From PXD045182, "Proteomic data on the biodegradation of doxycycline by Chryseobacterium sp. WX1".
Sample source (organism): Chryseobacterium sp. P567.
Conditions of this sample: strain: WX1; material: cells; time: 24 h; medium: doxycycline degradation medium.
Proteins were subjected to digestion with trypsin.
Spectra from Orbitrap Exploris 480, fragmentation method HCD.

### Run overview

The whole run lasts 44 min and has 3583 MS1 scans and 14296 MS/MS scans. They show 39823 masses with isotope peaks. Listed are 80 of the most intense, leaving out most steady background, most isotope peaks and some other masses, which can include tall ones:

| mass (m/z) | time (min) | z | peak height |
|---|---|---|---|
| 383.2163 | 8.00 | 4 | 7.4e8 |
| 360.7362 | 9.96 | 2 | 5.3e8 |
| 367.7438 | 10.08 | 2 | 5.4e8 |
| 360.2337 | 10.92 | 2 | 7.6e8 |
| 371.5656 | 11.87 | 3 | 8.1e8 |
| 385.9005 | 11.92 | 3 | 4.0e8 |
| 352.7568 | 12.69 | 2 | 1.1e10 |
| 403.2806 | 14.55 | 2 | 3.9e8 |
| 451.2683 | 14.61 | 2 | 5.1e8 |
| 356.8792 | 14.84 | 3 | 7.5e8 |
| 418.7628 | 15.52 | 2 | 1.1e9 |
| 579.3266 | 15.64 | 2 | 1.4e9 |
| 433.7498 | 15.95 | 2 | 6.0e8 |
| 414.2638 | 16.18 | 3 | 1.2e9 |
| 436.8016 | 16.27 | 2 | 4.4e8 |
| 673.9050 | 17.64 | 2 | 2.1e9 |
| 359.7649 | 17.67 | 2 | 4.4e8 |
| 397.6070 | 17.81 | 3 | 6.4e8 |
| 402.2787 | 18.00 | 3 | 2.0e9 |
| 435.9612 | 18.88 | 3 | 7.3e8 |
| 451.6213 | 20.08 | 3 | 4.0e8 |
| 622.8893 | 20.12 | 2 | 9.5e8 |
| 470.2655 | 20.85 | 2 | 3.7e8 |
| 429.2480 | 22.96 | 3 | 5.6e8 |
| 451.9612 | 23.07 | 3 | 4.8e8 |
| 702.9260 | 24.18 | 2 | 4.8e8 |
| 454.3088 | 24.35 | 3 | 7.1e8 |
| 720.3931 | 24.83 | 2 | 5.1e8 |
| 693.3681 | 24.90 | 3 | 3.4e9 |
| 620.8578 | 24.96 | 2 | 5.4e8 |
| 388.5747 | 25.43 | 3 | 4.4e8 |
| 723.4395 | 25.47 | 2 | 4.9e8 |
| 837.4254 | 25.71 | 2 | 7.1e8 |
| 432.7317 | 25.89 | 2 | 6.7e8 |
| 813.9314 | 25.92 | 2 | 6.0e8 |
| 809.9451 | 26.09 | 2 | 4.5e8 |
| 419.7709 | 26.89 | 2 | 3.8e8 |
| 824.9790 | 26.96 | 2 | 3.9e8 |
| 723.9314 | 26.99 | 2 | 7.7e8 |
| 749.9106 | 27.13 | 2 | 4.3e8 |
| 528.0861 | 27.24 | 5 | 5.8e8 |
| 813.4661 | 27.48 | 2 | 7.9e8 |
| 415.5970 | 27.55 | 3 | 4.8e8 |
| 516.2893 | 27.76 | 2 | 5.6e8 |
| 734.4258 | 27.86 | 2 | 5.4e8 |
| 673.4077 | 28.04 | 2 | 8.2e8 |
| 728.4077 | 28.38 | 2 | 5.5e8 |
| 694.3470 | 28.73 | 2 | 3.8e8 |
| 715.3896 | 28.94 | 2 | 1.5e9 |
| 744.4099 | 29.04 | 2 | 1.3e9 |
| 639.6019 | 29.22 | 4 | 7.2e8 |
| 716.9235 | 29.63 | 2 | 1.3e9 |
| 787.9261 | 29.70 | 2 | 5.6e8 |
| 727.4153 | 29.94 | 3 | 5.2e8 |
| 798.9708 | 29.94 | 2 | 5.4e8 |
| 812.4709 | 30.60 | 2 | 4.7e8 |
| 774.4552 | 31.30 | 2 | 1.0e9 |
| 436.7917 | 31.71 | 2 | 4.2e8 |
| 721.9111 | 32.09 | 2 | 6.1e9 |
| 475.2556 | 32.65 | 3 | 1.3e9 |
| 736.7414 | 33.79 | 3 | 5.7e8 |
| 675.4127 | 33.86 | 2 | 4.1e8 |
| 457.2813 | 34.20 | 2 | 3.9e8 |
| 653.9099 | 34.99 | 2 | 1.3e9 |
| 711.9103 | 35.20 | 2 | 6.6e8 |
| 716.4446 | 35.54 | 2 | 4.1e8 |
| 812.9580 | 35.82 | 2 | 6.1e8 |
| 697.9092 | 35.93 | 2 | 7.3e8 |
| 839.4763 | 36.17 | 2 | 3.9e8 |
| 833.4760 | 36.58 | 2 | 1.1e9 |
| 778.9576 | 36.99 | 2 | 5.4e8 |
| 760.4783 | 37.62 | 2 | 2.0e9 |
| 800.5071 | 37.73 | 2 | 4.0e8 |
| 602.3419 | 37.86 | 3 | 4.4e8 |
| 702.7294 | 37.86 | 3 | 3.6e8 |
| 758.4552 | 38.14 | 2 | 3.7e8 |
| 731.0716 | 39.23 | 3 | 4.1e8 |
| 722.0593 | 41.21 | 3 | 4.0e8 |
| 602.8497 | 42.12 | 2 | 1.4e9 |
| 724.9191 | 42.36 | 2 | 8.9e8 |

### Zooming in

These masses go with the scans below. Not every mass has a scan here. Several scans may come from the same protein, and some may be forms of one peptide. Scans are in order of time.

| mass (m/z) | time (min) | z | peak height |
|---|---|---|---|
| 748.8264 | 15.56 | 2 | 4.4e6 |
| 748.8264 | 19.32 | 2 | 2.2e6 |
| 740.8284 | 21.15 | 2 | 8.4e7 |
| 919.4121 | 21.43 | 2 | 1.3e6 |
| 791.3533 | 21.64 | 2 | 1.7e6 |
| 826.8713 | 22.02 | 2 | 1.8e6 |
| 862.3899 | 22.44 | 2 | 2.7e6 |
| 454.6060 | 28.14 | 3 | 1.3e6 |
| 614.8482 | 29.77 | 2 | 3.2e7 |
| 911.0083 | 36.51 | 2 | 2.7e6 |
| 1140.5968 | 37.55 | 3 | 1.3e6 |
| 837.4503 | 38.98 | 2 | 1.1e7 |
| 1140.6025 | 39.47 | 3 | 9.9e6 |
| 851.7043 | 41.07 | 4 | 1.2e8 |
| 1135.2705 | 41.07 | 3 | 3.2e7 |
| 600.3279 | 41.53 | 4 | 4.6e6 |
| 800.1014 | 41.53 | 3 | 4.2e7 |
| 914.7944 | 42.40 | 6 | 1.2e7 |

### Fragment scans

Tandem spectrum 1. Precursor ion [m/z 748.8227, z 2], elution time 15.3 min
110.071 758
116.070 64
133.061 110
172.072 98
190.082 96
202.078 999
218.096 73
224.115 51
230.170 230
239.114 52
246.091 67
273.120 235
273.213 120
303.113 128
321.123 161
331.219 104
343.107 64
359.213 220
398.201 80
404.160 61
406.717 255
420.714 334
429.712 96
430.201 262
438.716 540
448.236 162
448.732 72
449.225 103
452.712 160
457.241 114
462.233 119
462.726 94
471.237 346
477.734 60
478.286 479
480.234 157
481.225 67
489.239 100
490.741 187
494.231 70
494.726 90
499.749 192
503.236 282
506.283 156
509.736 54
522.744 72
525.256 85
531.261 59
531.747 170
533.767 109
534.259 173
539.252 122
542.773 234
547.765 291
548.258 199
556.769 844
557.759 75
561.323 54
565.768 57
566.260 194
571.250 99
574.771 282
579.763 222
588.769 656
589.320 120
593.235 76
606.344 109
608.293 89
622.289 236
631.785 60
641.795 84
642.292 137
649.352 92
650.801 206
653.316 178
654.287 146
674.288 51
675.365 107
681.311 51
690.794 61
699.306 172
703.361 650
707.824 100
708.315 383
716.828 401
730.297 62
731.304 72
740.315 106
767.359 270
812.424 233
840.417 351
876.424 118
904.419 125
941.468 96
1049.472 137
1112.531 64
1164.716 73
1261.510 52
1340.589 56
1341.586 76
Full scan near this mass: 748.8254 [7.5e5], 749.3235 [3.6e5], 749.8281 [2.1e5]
Possible sequences:
#1 (+229.16)-EFM(+15.99)NHTGNMGN | 0.99
From: Copper-binding protein MbnP-like domain-containing protein (EU348_12590, A0A411DNM6, Chryseobacterium indologenes)
Ion assignments:
| m/z | ion |
|---|---|
| 133.06 | y1+ |
| 190.08 | y2+ |
| 321.12 | y3+ |
| 593.24 | y6+ |
| 730.30 | y7+ |
| 359.21 | b1+ |
| 506.28 | b2+ |
| 653.32 | b3+ |
| 767.36 | b4+ |
| 904.42 | b5+ |
| 452.71 | b5++ |
| 503.24 | b6++ |
| 531.75 | b7++ |
| 588.77 | b8++ |
| 654.29 | b9++ |
| 172.07 | y2-H2O+ |
| 303.11 | y3-H2O+ |
| 589.32 | b3-CH4SO+ |
| 703.36 | b4-CH4SO+ |
| 840.42 | b5-CH4SO+ |
| 941.47 | b6-CH4SO+ |
| 494.23 | b6-H2O++ |
| 494.73 | b6-NH3++ |
| 522.74 | b7-H2O++ |
| 1112.53 | b8-CH4SO+ |
| 579.76 | b8-H2O++ |
| 674.29 | b10-NH3++ |
| 331.22 | a1+ |
| 478.29 | a2+ |
| 876.42 | a5+ |
| 716.83 | p-CH4SO++ |
| 740.32 | p-NH3++ |
| 273.12 | internal TGN |
| 404.16 | internal TGNM |
| 110.07 | Imm-H |
| 230.17 | intact tag |

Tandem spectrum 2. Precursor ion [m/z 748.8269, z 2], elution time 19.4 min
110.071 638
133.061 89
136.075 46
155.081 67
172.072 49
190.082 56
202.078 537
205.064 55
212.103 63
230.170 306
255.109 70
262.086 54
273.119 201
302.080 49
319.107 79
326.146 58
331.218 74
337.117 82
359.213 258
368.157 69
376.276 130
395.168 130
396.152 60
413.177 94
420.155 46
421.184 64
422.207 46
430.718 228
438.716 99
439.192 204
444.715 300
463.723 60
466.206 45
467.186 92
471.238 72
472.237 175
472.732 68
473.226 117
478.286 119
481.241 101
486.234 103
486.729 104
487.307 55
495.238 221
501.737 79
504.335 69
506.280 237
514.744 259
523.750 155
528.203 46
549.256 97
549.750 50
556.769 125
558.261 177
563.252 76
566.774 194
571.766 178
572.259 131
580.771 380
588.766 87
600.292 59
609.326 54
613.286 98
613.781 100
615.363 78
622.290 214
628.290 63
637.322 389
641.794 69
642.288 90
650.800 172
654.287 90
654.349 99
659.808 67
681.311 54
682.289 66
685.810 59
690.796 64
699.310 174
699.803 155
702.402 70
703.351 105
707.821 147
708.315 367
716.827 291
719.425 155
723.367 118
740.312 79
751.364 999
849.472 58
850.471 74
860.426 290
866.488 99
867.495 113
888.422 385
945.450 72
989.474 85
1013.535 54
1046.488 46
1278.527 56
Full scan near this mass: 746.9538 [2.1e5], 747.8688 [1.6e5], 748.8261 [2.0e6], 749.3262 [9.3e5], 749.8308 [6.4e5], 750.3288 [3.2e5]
The same precursor as scan 1, but 4 min later. A modification may sit on another residue here, which would move the fragments between the two sites. Shared peaks include that scan's b1+, b2+, b9++, y1+ and y2+.
Possible sequences:
#1 (+229.16)-EFMNHTGNM(+15.99)GN | 0.99
From: Copper-binding protein MbnP-like domain-containing protein (EU348_12590, A0A411DNM6, Chryseobacterium indologenes)
Ion assignments:
| m/z | ion |
|---|---|
| 133.06 | y1+ |
| 190.08 | y2+ |
| 337.12 | y3+ |
| 359.21 | b1+ |
| 506.28 | b2+ |
| 637.32 | b3+ |
| 751.36 | b4+ |
| 888.42 | b5+ |
| 444.72 | b5++ |
| 989.47 | b6+ |
| 495.24 | b6++ |
| 1046.49 | b7+ |
| 523.75 | b7++ |
| 580.77 | b8++ |
| 654.29 | b9++ |
| 172.07 | y2-H2O+ |
| 273.12 | y3-CH4SO+ |
| 319.11 | y3-H2O+ |
| 682.29 | y7-CH4SO+ |
| 486.23 | b6-H2O++ |
| 486.73 | b6-NH3++ |
| 514.74 | b7-H2O++ |
| 571.77 | b8-H2O++ |
| 572.26 | b8-NH3++ |
| 331.22 | a1+ |
| 478.29 | a2+ |
| 609.33 | a3+ |
| 723.37 | a4+ |
| 860.43 | a5+ |
| 716.83 | p-CH4SO++ |
| 740.31 | p-NH3++ |
| 420.16 | internal TGNM(+15.99) |
| 110.07 | Imm-H |
| 230.17 | intact tag |

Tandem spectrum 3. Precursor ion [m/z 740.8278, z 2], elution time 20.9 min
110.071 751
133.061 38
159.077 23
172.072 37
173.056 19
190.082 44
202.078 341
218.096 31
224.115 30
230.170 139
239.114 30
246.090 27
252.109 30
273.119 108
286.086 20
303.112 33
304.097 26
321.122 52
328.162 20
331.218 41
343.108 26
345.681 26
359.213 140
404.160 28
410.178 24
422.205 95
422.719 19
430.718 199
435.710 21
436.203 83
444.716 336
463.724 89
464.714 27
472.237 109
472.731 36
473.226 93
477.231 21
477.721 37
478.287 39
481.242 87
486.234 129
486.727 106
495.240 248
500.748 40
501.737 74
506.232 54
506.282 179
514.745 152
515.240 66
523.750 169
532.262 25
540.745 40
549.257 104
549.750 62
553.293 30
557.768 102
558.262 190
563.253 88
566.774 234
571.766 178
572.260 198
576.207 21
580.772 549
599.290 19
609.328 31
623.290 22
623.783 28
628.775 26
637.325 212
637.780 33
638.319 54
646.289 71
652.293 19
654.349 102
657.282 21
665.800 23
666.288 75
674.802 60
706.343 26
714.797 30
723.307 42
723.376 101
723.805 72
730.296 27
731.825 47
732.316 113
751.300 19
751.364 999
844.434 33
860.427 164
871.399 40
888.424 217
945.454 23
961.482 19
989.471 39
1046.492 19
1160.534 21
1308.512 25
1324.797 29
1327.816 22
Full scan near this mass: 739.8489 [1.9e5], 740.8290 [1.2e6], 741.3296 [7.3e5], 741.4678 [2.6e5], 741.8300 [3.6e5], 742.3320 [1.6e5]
Relative to scan 1, this peptide measures about 15.99 Da lighter. Recurring here: scan 1's b1+, b2+, y1+, y2+, y3+ and y7+. Shifted by that mass, divided by the ion's charge: scan 1's b3+ to 637.33, b4+ to 751.36, b5+ to 888.42, b5++ to 444.72, b6++ to 495.24.
Possible sequences:
#1 (+229.16)-EFMNHTGNMGN | 0.99
From: Copper-binding protein MbnP-like domain-containing protein (EU348_12590, A0A411DNM6, Chryseobacterium indologenes)
Ion assignments:
| m/z | ion |
|---|---|
| 133.06 | y1+ |
| 190.08 | y2+ |
| 321.12 | y3+ |
| 730.30 | y7+ |
| 359.21 | b1+ |
| 506.28 | b2+ |
| 637.33 | b3+ |
| 751.36 | b4+ |
| 888.42 | b5+ |
| 444.72 | b5++ |
| 989.47 | b6+ |
| 495.24 | b6++ |
| 1046.49 | b7+ |
| 523.75 | b7++ |
| 1160.53 | b8+ |
| 580.77 | b8++ |
| 646.29 | b9++ |
| 674.80 | b10++ |
| 172.07 | y2-H2O+ |
| 173.06 | y2-NH3+ |
| 303.11 | y3-H2O+ |
| 304.10 | y3-NH3+ |
| 576.21 | y6-NH3+ |
| 871.40 | b5-NH3+ |
| 435.71 | b5-H2O++ |
| 436.20 | b5-NH3++ |
| 486.23 | b6-H2O++ |
| 486.73 | b6-NH3++ |
| 514.75 | b7-H2O++ |
| 515.24 | b7-NH3++ |
| 571.77 | b8-H2O++ |
| 572.26 | b8-NH3++ |
| 637.78 | b9-NH3++ |
| 665.80 | b10-H2O++ |
| 666.29 | b10-NH3++ |
| 331.22 | a1+ |
| 478.29 | a2+ |
| 609.33 | a3+ |
| 860.43 | a5+ |
| 961.48 | a6+ |
| 731.83 | p-H2O++ |
| 732.32 | p-NH3++ |
| 159.08 | internal TG |
| 218.10 | internal MN-CO |
| 224.12 | internal NH-CO |
| 239.11 | internal HT |
| 246.09 | internal MN |
| 252.11 | internal NH |
| 273.12 | internal TGN |
| 404.16 | internal TGNM |
| 410.18 | internal NHTG |
| 110.07 | Imm-H |
| 230.17 | intact tag |

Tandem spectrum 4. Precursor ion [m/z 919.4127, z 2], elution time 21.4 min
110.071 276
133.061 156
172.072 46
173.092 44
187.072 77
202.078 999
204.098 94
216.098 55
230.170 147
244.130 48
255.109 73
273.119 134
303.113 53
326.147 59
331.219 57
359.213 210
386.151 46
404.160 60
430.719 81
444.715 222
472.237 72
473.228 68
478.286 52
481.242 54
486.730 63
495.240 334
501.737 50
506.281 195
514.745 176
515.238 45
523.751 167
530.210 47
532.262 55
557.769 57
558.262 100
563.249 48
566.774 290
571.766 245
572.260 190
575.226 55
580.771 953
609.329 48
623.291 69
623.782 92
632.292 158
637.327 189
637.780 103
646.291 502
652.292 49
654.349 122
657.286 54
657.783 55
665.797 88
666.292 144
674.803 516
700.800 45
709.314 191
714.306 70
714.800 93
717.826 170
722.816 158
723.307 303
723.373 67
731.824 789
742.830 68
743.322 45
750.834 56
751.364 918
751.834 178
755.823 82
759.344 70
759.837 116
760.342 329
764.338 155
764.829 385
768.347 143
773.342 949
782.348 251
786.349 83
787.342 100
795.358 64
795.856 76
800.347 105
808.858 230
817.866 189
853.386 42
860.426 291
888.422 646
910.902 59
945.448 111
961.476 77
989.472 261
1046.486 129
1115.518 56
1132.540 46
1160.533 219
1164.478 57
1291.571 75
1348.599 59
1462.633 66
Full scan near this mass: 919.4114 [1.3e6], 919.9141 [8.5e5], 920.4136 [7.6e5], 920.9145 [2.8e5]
Relative to scan 3, this peptide measures about 357.17 Da heavier. Recurring here: scan 3's b6+, b7+, b7++, b8+, b8++, b9++, b10++ and y1+.
Possible sequences:
#1 (+229.16)-EFMNHTGNMGNTAAN | 0.99
From: Copper-binding protein MbnP-like domain-containing protein (EU348_12590, A0A411DNM6, Chryseobacterium indologenes)
Ion assignments:
| m/z | ion |
|---|---|
| 133.06 | y1+ |
| 204.10 | y2+ |
| 359.21 | b1+ |
| 506.28 | b2+ |
| 637.33 | b3+ |
| 751.36 | b4+ |
| 888.42 | b5+ |
| 989.47 | b6+ |
| 1046.49 | b7+ |
| 523.75 | b7++ |
| 1160.53 | b8+ |
| 580.77 | b8++ |
| 1291.57 | b9+ |
| 646.29 | b9++ |
| 1348.60 | b10+ |
| 674.80 | b10++ |
| 1462.63 | b11+ |
| 731.82 | b11++ |
| 782.35 | b12++ |
| 817.87 | b13++ |
| 853.39 | b14++ |
| 187.07 | y2-NH3+ |
| 514.75 | b7-H2O++ |
| 515.24 | b7-NH3++ |
| 571.77 | b8-H2O++ |
| 572.26 | b8-NH3++ |
| 637.78 | b9-NH3++ |
| 665.80 | b10-H2O++ |
| 666.29 | b10-NH3++ |
| 722.82 | b11-H2O++ |
| 723.31 | b11-NH3++ |
| 773.34 | b12-H2O++ |
| 808.86 | b13-H2O++ |
| 331.22 | a1+ |
| 478.29 | a2+ |
| 609.33 | a3+ |
| 723.37 | a4+ |
| 860.43 | a5+ |
| 961.48 | a6+ |
| 1132.54 | a8+ |
| 910.90 | p-NH3++ |
| 172.07 | internal GN |
| 173.09 | internal TA |
| 216.10 | internal NT |
| 244.13 | internal TAA |
| 255.11 | internal TGN-H2O |
| 273.12 | internal TGN |
| 303.11 | internal GNM |
| 404.16 | internal TGNM |
| 110.07 | Imm-H |
| 230.17 | intact tag |

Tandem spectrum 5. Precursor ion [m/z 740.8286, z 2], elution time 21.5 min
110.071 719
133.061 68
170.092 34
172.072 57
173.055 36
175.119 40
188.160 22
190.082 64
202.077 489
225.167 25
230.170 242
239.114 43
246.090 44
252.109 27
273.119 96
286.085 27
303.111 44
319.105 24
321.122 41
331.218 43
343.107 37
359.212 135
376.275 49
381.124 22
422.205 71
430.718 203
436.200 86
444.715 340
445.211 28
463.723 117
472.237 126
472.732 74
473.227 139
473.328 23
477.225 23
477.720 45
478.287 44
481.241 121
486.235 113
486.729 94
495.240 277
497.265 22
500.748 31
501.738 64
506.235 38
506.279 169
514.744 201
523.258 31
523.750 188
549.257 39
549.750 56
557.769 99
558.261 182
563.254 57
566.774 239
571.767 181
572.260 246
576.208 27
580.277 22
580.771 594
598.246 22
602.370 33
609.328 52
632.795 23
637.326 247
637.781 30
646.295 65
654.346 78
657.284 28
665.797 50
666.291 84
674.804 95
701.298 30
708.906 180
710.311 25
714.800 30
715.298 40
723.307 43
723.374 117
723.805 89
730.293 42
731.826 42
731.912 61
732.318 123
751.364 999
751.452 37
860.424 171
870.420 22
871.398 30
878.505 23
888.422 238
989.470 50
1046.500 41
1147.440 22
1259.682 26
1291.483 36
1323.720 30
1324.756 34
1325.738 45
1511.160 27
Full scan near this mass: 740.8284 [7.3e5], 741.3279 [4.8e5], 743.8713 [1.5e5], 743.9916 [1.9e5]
The same precursor as scan 3. Shared peaks include that scan's b7++, b8++, b9++, b10++, y1+, y2+, y3+ and y7+.
Possible sequences:
#1 (+229.16)-EFMNHTGNMGN | 0.99
From: Copper-binding protein MbnP-like domain-containing protein (EU348_12590, A0A411DNM6, Chryseobacterium indologenes)
Ion assignments:
| m/z | ion |
|---|---|
| 133.06 | y1+ |
| 190.08 | y2+ |
| 321.12 | y3+ |
| 730.29 | y7+ |
| 359.21 | b1+ |
| 506.28 | b2+ |
| 637.33 | b3+ |
| 751.36 | b4+ |
| 888.42 | b5+ |
| 444.72 | b5++ |
| 989.47 | b6+ |
| 495.24 | b6++ |
| 1046.50 | b7+ |
| 523.75 | b7++ |
| 580.77 | b8++ |
| 646.30 | b9++ |
| 674.80 | b10++ |
| 172.07 | y2-H2O+ |
| 173.06 | y2-NH3+ |
| 303.11 | y3-H2O+ |
| 576.21 | y6-NH3+ |
| 870.42 | b5-H2O+ |
| 871.40 | b5-NH3+ |
| 436.20 | b5-NH3++ |
| 486.24 | b6-H2O++ |
| 486.73 | b6-NH3++ |
| 514.74 | b7-H2O++ |
| 571.77 | b8-H2O++ |
| 572.26 | b8-NH3++ |
| 637.78 | b9-NH3++ |
| 665.80 | b10-H2O++ |
| 666.29 | b10-NH3++ |
| 331.22 | a1+ |
| 478.29 | a2+ |
| 609.33 | a3+ |
| 723.37 | a4+ |
| 860.42 | a5+ |
| 731.83 | p-H2O++ |
| 732.32 | p-NH3++ |
| 239.11 | internal HT |
| 246.09 | internal MN |
| 252.11 | internal NH |
| 273.12 | internal TGN |
| 110.07 | Imm-H |
| 230.17 | intact tag |

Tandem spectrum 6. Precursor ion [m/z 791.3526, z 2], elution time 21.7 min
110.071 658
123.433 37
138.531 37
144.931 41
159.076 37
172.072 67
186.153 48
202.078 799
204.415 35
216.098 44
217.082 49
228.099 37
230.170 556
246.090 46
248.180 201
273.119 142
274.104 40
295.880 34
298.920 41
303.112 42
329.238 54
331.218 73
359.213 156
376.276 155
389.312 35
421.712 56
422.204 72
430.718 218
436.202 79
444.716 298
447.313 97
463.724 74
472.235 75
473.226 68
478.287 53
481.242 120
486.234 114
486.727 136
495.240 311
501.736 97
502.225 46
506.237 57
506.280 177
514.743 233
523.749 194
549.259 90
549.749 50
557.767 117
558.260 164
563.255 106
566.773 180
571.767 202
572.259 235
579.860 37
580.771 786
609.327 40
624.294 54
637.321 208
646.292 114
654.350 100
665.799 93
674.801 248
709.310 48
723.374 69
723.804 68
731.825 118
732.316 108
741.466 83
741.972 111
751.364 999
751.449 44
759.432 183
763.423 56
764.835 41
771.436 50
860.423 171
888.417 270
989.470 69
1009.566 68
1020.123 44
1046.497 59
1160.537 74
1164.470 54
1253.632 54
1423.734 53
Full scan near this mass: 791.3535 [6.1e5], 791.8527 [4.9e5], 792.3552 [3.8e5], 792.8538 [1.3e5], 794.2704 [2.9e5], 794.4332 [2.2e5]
Relative to scan 5, this peptide measures about 101.05 Da heavier. Shared peaks include that scan's b5+, b6+, b6++, b7+, b7++, b8++, b9++ and b10++.
Possible sequences:
#1 (+229.16)-EFMNHTGNMGNT | 0.99
From: Copper-binding protein MbnP-like domain-containing protein (EU348_12590, A0A411DNM6, Chryseobacterium indologenes)
Ion assignments:
| m/z | ion |
|---|---|
| 359.21 | b1+ |
| 506.28 | b2+ |
| 637.32 | b3+ |
| 751.36 | b4+ |
| 888.42 | b5+ |
| 989.47 | b6+ |
| 495.24 | b6++ |
| 1046.50 | b7+ |
| 523.75 | b7++ |
| 1160.54 | b8+ |
| 580.77 | b8++ |
| 646.29 | b9++ |
| 674.80 | b10++ |
| 731.83 | b11++ |
| 216.10 | y2-H2O+ |
| 217.08 | y2-NH3+ |
| 273.12 | y3-H2O+ |
| 274.10 | y3-NH3+ |
| 486.23 | b6-H2O++ |
| 486.73 | b6-NH3++ |
| 514.74 | b7-H2O++ |
| 571.77 | b8-H2O++ |
| 572.26 | b8-NH3++ |
| 665.80 | b10-H2O++ |
| 331.22 | a1+ |
| 478.29 | a2+ |
| 609.33 | a3+ |
| 723.37 | a4+ |
| 860.42 | a5+ |
| 159.08 | internal TG |
| 172.07 | internal GN |
| 246.09 | internal MN |
| 303.11 | internal GNM |
| 110.07 | Imm-H |
| 230.17 | intact tag |

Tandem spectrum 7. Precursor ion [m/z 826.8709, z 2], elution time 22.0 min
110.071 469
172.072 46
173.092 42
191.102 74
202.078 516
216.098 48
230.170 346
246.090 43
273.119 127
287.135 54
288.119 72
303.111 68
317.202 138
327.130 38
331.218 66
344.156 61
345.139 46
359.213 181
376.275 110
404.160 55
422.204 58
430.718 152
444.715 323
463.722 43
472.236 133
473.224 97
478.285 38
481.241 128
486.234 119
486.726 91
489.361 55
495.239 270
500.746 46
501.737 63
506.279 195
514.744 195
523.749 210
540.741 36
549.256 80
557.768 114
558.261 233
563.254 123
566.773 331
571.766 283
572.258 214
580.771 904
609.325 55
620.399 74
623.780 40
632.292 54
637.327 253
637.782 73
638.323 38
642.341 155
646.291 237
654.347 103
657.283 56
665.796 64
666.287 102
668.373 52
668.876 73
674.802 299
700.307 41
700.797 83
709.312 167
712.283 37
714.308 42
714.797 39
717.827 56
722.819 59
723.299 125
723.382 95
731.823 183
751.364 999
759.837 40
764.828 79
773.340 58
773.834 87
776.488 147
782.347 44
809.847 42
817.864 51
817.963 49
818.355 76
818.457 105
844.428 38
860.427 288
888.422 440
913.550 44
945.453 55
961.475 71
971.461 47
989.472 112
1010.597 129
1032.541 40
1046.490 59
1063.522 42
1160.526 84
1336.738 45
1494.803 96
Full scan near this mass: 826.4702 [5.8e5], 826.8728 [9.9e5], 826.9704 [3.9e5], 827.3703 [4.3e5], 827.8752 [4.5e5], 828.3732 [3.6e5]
Compared with scan 6, this peptide measures about 71.04 Da heavier. Recurring here: scan 6's b6++, b7+, b7++, b8+, b8++, b9++, b10++ and b11++.
Possible sequences:
#1 (+229.16)-EFMNHTGNMGNTA | 0.99
From: Copper-binding protein MbnP-like domain-containing protein (EU348_12590, A0A411DNM6, Chryseobacterium indologenes)
Ion assignments:
| m/z | ion |
|---|---|
| 191.10 | y2+ |
| 359.21 | b1+ |
| 506.28 | b2+ |
| 637.33 | b3+ |
| 751.36 | b4+ |
| 888.42 | b5+ |
| 989.47 | b6+ |
| 495.24 | b6++ |
| 1046.49 | b7+ |
| 523.75 | b7++ |
| 1160.53 | b8+ |
| 580.77 | b8++ |
| 646.29 | b9++ |
| 674.80 | b10++ |
| 731.82 | b11++ |
| 782.35 | b12++ |
| 173.09 | y2-H2O+ |
| 287.14 | y3-H2O+ |
| 288.12 | y3-NH3+ |
| 344.16 | y4-H2O+ |
| 345.14 | y4-NH3+ |
| 971.46 | b6-H2O+ |
| 486.23 | b6-H2O++ |
| 486.73 | b6-NH3++ |
| 514.74 | b7-H2O++ |
| 571.77 | b8-H2O++ |
| 572.26 | b8-NH3++ |
| 637.78 | b9-NH3++ |
| 665.80 | b10-H2O++ |
| 666.29 | b10-NH3++ |
| 722.82 | b11-H2O++ |
| 773.34 | b12-H2O++ |
| 773.83 | b12-NH3++ |
| 331.22 | a1+ |
| 478.29 | a2+ |
| 609.33 | a3+ |
| 860.43 | a5+ |
| 961.48 | a6+ |
| 817.86 | p-H2O++ |
| 818.36 | p-NH3++ |
| 172.07 | internal GN |
| 216.10 | internal NT |
| 246.09 | internal MN |
| 273.12 | internal TGN |
| 303.11 | internal GNM |
| 404.16 | internal TGNM |
| 110.07 | Imm-H |
| 230.17 | intact tag |

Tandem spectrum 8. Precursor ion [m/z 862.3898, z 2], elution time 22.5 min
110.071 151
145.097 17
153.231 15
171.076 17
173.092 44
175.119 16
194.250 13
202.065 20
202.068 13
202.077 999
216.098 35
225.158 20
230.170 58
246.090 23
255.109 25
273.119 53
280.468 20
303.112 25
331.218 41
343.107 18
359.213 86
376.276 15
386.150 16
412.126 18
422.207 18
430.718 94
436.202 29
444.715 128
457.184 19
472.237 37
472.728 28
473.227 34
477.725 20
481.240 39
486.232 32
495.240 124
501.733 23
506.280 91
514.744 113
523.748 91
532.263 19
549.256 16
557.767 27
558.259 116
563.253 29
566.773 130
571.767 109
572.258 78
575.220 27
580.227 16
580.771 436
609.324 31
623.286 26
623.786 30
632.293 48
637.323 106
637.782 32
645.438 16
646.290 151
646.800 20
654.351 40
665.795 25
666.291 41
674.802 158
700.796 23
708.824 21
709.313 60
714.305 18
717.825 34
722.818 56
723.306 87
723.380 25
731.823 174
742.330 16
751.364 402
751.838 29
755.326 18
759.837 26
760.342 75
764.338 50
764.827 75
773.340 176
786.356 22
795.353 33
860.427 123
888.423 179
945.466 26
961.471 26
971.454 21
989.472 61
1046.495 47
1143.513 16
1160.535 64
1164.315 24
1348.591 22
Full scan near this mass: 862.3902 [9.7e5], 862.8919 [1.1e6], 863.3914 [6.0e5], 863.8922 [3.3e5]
Relative to scan 7, the neutral mass is about 71.04 Da heavier. The peaks in common include scan 7's b6+, b7+, b7++, b8+, b8++, b9++, b10++ and b11++.
Possible sequences:
#1 (+229.16)-EFMNHTGNMGNTAA | 0.99
From: Copper-binding protein MbnP-like domain-containing protein (EU348_12590, A0A411DNM6, Chryseobacterium indologenes)
Ion assignments:
| m/z | ion |
|---|---|
| 359.21 | b1+ |
| 506.28 | b2+ |
| 637.32 | b3+ |
| 751.36 | b4+ |
| 888.42 | b5+ |
| 989.47 | b6+ |
| 1046.50 | b7+ |
| 523.75 | b7++ |
| 1160.54 | b8+ |
| 580.77 | b8++ |
| 646.29 | b9++ |
| 1348.59 | b10+ |
| 674.80 | b10++ |
| 731.82 | b11++ |
| 971.45 | b6-H2O+ |
| 514.74 | b7-H2O++ |
| 1143.51 | b8-NH3+ |
| 571.77 | b8-H2O++ |
| 572.26 | b8-NH3++ |
| 637.78 | b9-NH3++ |
| 665.80 | b10-H2O++ |
| 666.29 | b10-NH3++ |
| 722.82 | b11-H2O++ |
| 723.31 | b11-NH3++ |
| 773.34 | b12-H2O++ |
| 331.22 | a1+ |
| 609.32 | a3+ |
| 860.43 | a5+ |
| 961.47 | a6+ |
| 145.10 | internal TA-CO |
| 173.09 | internal TA |
| 216.10 | internal NT |
| 246.09 | internal MN |
| 255.11 | internal TGN-H2O |
| 273.12 | internal TGN |
| 303.11 | internal GNM |
| 110.07 | Imm-H |
| 230.17 | intact tag |

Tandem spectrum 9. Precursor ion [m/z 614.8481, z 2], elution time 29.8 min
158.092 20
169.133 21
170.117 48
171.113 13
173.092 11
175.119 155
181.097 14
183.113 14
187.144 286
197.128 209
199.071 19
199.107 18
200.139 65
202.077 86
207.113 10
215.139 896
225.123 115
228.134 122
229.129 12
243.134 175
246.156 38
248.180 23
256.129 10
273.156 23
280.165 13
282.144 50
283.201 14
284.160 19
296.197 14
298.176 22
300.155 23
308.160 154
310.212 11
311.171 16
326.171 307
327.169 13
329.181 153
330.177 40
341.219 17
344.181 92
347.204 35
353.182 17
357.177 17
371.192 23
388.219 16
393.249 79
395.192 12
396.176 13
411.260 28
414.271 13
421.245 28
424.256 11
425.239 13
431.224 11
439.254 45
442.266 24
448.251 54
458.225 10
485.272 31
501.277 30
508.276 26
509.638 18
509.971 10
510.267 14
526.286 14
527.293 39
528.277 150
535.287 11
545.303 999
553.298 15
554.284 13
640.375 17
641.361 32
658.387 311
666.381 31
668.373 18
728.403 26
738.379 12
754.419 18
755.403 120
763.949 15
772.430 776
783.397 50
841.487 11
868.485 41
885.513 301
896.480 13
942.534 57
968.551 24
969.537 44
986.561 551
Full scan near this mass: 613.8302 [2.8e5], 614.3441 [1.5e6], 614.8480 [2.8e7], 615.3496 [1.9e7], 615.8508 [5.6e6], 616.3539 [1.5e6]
Possible sequences:
#1 EITLNLPTTAR | 0.99
From: Copper-binding protein MbnP-like domain-containing protein (EU348_12590, A0A411DNM6, Chryseobacterium indologenes)
Ion assignments:
| m/z | ion |
|---|---|
| 175.12 | y1+ |
| 246.16 | y2+ |
| 347.20 | y3+ |
| 448.25 | y4+ |
| 545.30 | y5+ |
| 273.16 | y5++ |
| 658.39 | y6+ |
| 772.43 | y7+ |
| 885.51 | y8+ |
| 986.56 | y9+ |
| 243.13 | b2+ |
| 344.18 | b3+ |
| 158.09 | y1-NH3+ |
| 229.13 | y2-NH3+ |
| 330.18 | y3-NH3+ |
| 431.22 | y4-NH3+ |
| 527.29 | y5-H2O+ |
| 528.28 | y5-NH3+ |
| 640.38 | y6-H2O+ |
| 641.36 | y6-NH3+ |
| 754.42 | y7-H2O+ |
| 755.40 | y7-NH3+ |
| 868.49 | y8-NH3+ |
| 968.55 | y9-H2O+ |
| 969.54 | y9-NH3+ |
| 485.27 | y9-NH3++ |
| 225.12 | b2-H2O+ |
| 326.17 | b3-H2O+ |
| 439.25 | b4-H2O+ |
| 553.30 | b5-H2O+ |
| 554.28 | b5-NH3+ |
| 666.38 | b6-H2O+ |
| 215.14 | a2+ |
| 171.11 | internal PT-CO |
| 173.09 | internal TA |
| 181.10 | internal PT-H2O |
| 199.11 | internal PT |
| 200.14 | internal LN-CO |
| 228.13 | internal LN |
| 282.14 | internal PTT-H2O |
| 300.16 | internal PTT |
| 311.17 | internal TLN-H2O |
| 329.18 | internal TLN |
| 341.22 | internal LNL |
| 371.19 | internal PTTA |
| 442.27 | internal ITLN |

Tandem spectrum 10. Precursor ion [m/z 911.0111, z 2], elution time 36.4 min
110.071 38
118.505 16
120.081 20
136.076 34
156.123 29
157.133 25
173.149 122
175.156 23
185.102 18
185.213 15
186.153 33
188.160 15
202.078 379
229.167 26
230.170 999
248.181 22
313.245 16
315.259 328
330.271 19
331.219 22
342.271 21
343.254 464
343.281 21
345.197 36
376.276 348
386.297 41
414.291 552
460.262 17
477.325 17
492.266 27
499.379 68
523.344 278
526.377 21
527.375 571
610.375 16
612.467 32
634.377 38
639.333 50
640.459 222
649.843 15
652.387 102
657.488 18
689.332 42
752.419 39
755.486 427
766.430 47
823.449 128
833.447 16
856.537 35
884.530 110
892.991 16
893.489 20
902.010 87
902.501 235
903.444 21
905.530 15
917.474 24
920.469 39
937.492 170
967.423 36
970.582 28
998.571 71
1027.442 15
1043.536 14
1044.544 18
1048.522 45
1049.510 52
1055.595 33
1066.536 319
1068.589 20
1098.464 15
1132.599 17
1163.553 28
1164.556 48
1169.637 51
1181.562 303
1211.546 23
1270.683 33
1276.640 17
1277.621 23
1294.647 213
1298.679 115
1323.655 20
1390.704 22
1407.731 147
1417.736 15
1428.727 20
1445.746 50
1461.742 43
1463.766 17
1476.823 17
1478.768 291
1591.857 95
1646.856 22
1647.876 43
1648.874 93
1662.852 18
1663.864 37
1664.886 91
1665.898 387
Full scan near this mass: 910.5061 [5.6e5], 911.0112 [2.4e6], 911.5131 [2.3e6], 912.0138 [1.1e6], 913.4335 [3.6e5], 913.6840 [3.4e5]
Possible sequences:
#1 (+229.16)-IALIDENGNEFK(+229.16) | 0.99
From: Copper-binding protein MbnP-like domain-containing protein (EU348_12590, A0A411DNM6, Chryseobacterium indologenes)
Ion assignments:
| m/z | ion |
|---|---|
| 376.28 | y1+ |
| 523.34 | y2+ |
| 652.39 | y3+ |
| 766.43 | y4+ |
| 823.45 | y5+ |
| 937.49 | y6+ |
| 1066.54 | y7+ |
| 1181.56 | y8+ |
| 1294.65 | y9+ |
| 1407.73 | y10+ |
| 1478.77 | y11+ |
| 343.25 | b1+ |
| 414.29 | b2+ |
| 527.38 | b3+ |
| 640.46 | b4+ |
| 755.49 | b5+ |
| 884.53 | b6+ |
| 998.57 | b7+ |
| 1055.60 | b8+ |
| 1169.64 | b9+ |
| 1298.68 | b10+ |
| 1445.75 | b11+ |
| 634.38 | y3-H2O+ |
| 920.47 | y6-NH3+ |
| 1048.52 | y7-H2O+ |
| 1049.51 | y7-NH3+ |
| 1163.55 | y8-H2O+ |
| 1276.64 | y9-H2O+ |
| 1277.62 | y9-NH3+ |
| 1390.70 | y10-NH3+ |
| 1461.74 | y11-NH3+ |
| 1428.73 | b11-NH3+ |
| 315.26 | a1+ |
| 386.30 | a2+ |
| 499.38 | a3+ |
| 612.47 | a4+ |
| 856.54 | a6+ |
| 970.58 | a7+ |
| 1270.68 | a10+ |
| 902.01 | p-H2O++ |
| 902.50 | p-NH3++ |
| 120.08 | Imm-F |
| 230.17 | intact tag |

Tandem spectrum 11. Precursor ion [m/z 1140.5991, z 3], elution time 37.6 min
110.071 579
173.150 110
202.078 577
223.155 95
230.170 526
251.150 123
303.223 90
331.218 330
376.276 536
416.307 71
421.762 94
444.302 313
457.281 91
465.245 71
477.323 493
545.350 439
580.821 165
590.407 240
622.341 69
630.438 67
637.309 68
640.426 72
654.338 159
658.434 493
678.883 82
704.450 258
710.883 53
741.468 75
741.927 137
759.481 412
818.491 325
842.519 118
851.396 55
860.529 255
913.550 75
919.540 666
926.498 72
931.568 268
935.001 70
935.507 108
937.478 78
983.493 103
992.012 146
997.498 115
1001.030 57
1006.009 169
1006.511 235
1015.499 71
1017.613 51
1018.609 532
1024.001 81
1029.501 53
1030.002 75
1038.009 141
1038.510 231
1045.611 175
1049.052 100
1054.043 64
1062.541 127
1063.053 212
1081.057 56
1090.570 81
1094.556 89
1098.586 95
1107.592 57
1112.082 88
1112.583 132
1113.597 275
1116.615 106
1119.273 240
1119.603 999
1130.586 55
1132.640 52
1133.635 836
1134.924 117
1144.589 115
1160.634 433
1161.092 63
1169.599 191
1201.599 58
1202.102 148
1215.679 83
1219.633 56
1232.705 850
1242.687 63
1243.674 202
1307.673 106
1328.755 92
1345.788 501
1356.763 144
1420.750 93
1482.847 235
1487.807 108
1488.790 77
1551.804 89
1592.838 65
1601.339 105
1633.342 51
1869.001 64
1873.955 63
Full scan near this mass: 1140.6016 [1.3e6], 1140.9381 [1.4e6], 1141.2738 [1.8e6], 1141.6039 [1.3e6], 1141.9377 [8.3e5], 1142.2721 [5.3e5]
Possible sequences: none found

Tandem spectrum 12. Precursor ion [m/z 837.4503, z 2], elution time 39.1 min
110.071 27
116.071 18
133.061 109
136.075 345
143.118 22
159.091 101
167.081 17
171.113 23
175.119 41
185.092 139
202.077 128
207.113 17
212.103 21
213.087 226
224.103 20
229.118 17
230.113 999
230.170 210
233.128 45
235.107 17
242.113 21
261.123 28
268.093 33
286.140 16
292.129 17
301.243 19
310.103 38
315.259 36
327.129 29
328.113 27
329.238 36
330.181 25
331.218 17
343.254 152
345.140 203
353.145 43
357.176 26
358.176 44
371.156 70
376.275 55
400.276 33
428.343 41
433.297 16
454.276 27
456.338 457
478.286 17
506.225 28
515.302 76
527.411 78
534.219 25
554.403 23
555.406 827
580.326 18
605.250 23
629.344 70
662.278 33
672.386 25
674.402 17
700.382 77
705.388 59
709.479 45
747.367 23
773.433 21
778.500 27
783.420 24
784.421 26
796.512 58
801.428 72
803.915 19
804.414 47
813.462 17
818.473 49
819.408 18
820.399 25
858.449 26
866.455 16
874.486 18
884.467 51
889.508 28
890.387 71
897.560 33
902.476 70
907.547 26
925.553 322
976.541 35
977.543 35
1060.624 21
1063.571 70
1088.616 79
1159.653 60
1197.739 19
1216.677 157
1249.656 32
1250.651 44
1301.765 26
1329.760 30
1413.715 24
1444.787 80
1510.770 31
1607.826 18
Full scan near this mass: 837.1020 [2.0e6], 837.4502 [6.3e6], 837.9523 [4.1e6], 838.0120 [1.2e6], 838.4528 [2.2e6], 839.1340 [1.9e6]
Possible sequences:
#1 (+229.16)-LLVPGSEYAGIDPN | 0.80
#2 (+229.16)-ILVPGSEYAGIDPN | 0.15
These differ only by I and L, which have the same mass.
From: Type IX secretion system outer membrane channel protein PorV (porV, A0A411DIV8, Chryseobacterium indologenes)
Ion assignments for the first candidate:
| m/z | ion |
|---|---|
| 133.06 | y1+ |
| 230.11 | y2+ |
| 345.14 | y3+ |
| 343.25 | b1+ |
| 456.34 | b2+ |
| 555.41 | b3+ |
| 709.48 | b5+ |
| 796.51 | b6+ |
| 925.55 | b7+ |
| 1088.62 | b8+ |
| 1159.65 | b9+ |
| 1216.68 | b10+ |
| 1329.76 | b11+ |
| 1444.79 | b12+ |
| 212.10 | y2-H2O+ |
| 213.09 | y2-NH3+ |
| 327.13 | y3-H2O+ |
| 328.11 | y3-NH3+ |
| 778.50 | b6-H2O+ |
| 907.55 | b7-H2O+ |
| 315.26 | a1+ |
| 428.34 | a2+ |
| 527.41 | a3+ |
| 897.56 | a7+ |
| 1060.62 | a8+ |
| 1301.77 | a11+ |
| 143.12 | internal GI-CO |
| 171.11 | internal GI |
| 207.11 | internal YA-CO |
| 224.10 | internal PGS-H2O |
| 229.12 | internal ID |
| 235.11 | internal YA |
| 242.11 | internal PGS |
| 286.14 | internal GID |
| 292.13 | internal YAG |
| 357.18 | internal AGID |
| 371.16 | internal PGSE |
| 534.22 | internal PGSEY |
| 136.08 | Imm-Y |
| 230.17 | intact tag |

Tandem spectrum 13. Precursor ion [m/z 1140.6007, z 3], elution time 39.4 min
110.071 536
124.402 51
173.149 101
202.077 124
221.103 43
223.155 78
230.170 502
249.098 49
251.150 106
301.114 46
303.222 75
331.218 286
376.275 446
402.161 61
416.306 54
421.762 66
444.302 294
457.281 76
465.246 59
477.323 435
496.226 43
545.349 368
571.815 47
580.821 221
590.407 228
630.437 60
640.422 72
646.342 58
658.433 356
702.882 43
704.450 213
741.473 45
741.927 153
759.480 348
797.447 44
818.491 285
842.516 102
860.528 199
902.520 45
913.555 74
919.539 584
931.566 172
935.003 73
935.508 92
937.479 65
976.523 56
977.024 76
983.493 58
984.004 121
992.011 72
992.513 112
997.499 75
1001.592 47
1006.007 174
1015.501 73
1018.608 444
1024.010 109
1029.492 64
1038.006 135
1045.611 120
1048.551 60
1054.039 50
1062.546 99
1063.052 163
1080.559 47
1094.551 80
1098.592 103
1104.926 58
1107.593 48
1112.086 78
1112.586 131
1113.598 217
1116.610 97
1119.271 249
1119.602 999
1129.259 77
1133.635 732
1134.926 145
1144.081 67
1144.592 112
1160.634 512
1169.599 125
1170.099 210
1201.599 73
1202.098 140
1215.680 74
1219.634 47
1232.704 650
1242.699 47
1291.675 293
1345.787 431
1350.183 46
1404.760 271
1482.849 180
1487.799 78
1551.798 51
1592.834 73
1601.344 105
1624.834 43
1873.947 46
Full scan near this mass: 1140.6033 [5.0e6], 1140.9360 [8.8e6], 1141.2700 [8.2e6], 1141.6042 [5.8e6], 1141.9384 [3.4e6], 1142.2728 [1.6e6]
Possible sequences: unassigned

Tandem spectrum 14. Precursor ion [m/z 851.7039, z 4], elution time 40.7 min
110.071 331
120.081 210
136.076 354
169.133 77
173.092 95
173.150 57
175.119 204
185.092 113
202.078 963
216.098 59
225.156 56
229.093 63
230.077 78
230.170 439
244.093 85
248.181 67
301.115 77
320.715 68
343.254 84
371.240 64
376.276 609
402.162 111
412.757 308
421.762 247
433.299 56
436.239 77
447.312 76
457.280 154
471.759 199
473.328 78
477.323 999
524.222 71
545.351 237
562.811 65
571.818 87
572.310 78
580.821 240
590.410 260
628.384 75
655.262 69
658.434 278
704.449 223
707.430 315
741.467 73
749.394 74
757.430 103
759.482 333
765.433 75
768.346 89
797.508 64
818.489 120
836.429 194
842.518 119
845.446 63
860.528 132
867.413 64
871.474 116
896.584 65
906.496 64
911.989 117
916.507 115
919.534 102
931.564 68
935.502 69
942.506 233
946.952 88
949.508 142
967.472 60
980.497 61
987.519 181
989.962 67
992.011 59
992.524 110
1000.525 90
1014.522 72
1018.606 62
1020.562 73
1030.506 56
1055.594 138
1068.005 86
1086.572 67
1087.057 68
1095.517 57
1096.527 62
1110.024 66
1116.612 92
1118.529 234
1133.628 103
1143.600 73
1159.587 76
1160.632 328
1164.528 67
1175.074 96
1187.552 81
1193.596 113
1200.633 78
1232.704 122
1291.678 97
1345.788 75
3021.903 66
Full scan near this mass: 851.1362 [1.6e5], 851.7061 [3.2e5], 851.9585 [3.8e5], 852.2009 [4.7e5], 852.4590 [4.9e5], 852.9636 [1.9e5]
Possible sequences: unknown

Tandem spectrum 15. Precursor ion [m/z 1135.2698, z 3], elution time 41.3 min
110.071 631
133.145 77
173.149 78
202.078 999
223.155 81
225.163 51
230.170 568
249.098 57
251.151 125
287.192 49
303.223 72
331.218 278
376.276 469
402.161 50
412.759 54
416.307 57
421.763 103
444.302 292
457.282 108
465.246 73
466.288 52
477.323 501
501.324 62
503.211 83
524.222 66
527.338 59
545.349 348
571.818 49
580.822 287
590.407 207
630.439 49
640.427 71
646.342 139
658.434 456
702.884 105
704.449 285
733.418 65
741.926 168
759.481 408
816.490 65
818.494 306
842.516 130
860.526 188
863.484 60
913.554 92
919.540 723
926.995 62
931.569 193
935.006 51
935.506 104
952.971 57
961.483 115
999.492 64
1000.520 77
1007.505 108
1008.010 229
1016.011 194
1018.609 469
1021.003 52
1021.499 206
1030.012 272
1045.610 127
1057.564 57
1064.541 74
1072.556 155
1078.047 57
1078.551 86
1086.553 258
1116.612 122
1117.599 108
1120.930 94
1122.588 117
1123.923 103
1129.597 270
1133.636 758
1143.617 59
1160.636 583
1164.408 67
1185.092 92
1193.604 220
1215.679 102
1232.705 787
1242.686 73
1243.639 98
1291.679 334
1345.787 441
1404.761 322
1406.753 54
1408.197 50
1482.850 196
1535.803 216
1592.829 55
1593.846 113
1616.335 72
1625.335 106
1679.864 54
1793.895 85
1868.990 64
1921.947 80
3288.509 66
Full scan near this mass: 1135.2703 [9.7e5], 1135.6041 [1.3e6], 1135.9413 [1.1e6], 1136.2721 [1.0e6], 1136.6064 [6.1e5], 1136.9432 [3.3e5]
Possible sequences: no reliable match

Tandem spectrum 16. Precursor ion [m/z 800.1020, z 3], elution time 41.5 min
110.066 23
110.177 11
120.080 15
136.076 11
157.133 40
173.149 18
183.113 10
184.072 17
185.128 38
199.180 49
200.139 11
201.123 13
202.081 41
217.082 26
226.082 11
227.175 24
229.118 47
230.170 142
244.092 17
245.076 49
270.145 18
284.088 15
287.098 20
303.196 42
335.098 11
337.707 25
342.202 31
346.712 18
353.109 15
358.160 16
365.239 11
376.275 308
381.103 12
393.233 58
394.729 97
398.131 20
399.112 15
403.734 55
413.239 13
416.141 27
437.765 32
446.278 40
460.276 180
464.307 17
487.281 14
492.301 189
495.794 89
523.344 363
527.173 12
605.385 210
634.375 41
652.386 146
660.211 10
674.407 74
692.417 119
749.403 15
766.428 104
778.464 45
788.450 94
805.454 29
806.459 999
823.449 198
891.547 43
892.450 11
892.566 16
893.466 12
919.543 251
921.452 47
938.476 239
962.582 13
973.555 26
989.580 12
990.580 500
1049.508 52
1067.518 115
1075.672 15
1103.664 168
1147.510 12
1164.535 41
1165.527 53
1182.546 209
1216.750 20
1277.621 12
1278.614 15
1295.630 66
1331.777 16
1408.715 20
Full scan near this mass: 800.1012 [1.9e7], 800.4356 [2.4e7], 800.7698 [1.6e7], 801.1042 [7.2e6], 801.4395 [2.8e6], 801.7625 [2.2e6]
Against scan 10, the neutral mass is about 577.28 Da heavier. The peaks in common include that scan's y1+, y2+, y3+, y4+ and y5+.
Possible sequences:
#1 (+229.16)-YVISNIALIDEN(+0.98)GNEFK(+229.16) | 0.99
From: Copper-binding protein MbnP-like domain-containing protein (EU348_12590, A0A411DNM6, Chryseobacterium indologenes)
Ion assignments:
| m/z | ion |
|---|---|
| 376.28 | y1+ |
| 523.34 | y2+ |
| 652.39 | y3+ |
| 766.43 | y4+ |
| 823.45 | y5+ |
| 938.48 | y6+ |
| 1067.52 | y7+ |
| 1182.55 | y8+ |
| 1295.63 | y9+ |
| 1408.72 | y10+ |
| 393.23 | b1+ |
| 492.30 | b2+ |
| 605.39 | b3+ |
| 692.42 | b4+ |
| 806.46 | b5+ |
| 919.54 | b6+ |
| 990.58 | b7+ |
| 1103.66 | b8+ |
| 1216.75 | b9+ |
| 1331.78 | b10+ |
| 634.38 | y3-H2O+ |
| 749.40 | y4-NH3+ |
| 921.45 | y6-NH3+ |
| 1049.51 | y7-H2O+ |
| 1164.54 | y8-H2O+ |
| 1165.53 | y8-NH3+ |
| 1277.62 | y9-H2O+ |
| 1278.61 | y9-NH3+ |
| 674.41 | b4-H2O+ |
| 788.45 | b5-H2O+ |
| 973.56 | b7-NH3+ |
| 365.24 | a1+ |
| 464.31 | a2+ |
| 778.46 | a5+ |
| 891.55 | a6+ |
| 962.58 | a7+ |
| 1075.67 | a8+ |
| 157.13 | internal IA-CO |
| 183.11 | internal IS-H2O |
| 184.07 | internal SN-H2O |
| 185.13 | internal IA |
| 199.18 | internal LI-CO |
| 201.12 | internal IS |
| 202.08 | internal SN |
| 217.08 | internal DE-CO |
| 226.08 | internal NE-H2O |
| 227.18 | internal LI |
| 229.12 | internal ID |
| 244.09 | internal NE |
| 245.08 | internal DE |
| 287.10 | internal N(+0.98)GN |
| 342.20 | internal LID |
| 358.16 | internal IDE |
| 413.24 | internal ALID |
| 416.14 | internal EN(+0.98)GN |
| 120.08 | Imm-F |
| 136.08 | Imm-Y |
| 230.17 | intact tag |

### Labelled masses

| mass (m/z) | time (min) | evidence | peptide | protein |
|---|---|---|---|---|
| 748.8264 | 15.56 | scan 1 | (+229.16)-EFM(+15.99)NHTGNMGN | Copper-binding protein MbnP-like domain-containing protein (A0A411DNM6) |
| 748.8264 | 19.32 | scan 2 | (+229.16)-EFMNHTGNM(+15.99)GN | Copper-binding protein MbnP-like domain-containing protein (A0A411DNM6) |
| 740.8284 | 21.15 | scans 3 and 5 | (+229.16)-EFMNHTGNMGN | Copper-binding protein MbnP-like domain-containing protein (A0A411DNM6) |
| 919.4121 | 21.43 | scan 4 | (+229.16)-EFMNHTGNMGNTAAN | Copper-binding protein MbnP-like domain-containing protein (A0A411DNM6) |
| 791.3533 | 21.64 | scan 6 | (+229.16)-EFMNHTGNMGNT | Copper-binding protein MbnP-like domain-containing protein (A0A411DNM6) |
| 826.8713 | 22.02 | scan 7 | (+229.16)-EFMNHTGNMGNTA | Copper-binding protein MbnP-like domain-containing protein (A0A411DNM6) |
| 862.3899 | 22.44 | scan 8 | (+229.16)-EFMNHTGNMGNTAA | Copper-binding protein MbnP-like domain-containing protein (A0A411DNM6) |
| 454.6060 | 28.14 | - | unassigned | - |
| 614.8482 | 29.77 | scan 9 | EITLNLPTTAR | Copper-binding protein MbnP-like domain-containing protein (A0A411DNM6) |
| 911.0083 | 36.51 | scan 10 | (+229.16)-IALIDENGNEFK(+229.16) | Copper-binding protein MbnP-like domain-containing protein (A0A411DNM6) |
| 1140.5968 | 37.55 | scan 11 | unassigned | - |
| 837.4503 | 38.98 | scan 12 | (+229.16)-LLVPGSEYAGIDPN (I or L uncertain) | porV |
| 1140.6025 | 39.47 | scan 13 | unassigned | - |
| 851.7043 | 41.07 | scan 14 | unassigned | - |
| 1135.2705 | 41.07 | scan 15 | unassigned | - |
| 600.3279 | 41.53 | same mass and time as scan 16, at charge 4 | (+229.16)-YVISNIALIDEN(+0.98)GNEFK(+229.16) | Copper-binding protein MbnP-like domain-containing protein (A0A411DNM6) |
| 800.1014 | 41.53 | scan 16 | (+229.16)-YVISNIALIDEN(+0.98)GNEFK(+229.16) | Copper-binding protein MbnP-like domain-containing protein (A0A411DNM6) |
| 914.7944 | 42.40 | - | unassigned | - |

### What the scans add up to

- Scans 1, 2, 3, 4, 5, 6, 7, 8, 9, 10 and 16: 8 peptides of Copper-binding protein MbnP-like domain-containing protein (EU348_12590, A0A411DNM6, Chryseobacterium indologenes). These scans cover residues 75-91, 184-198 and 206-216 of its 276 residues.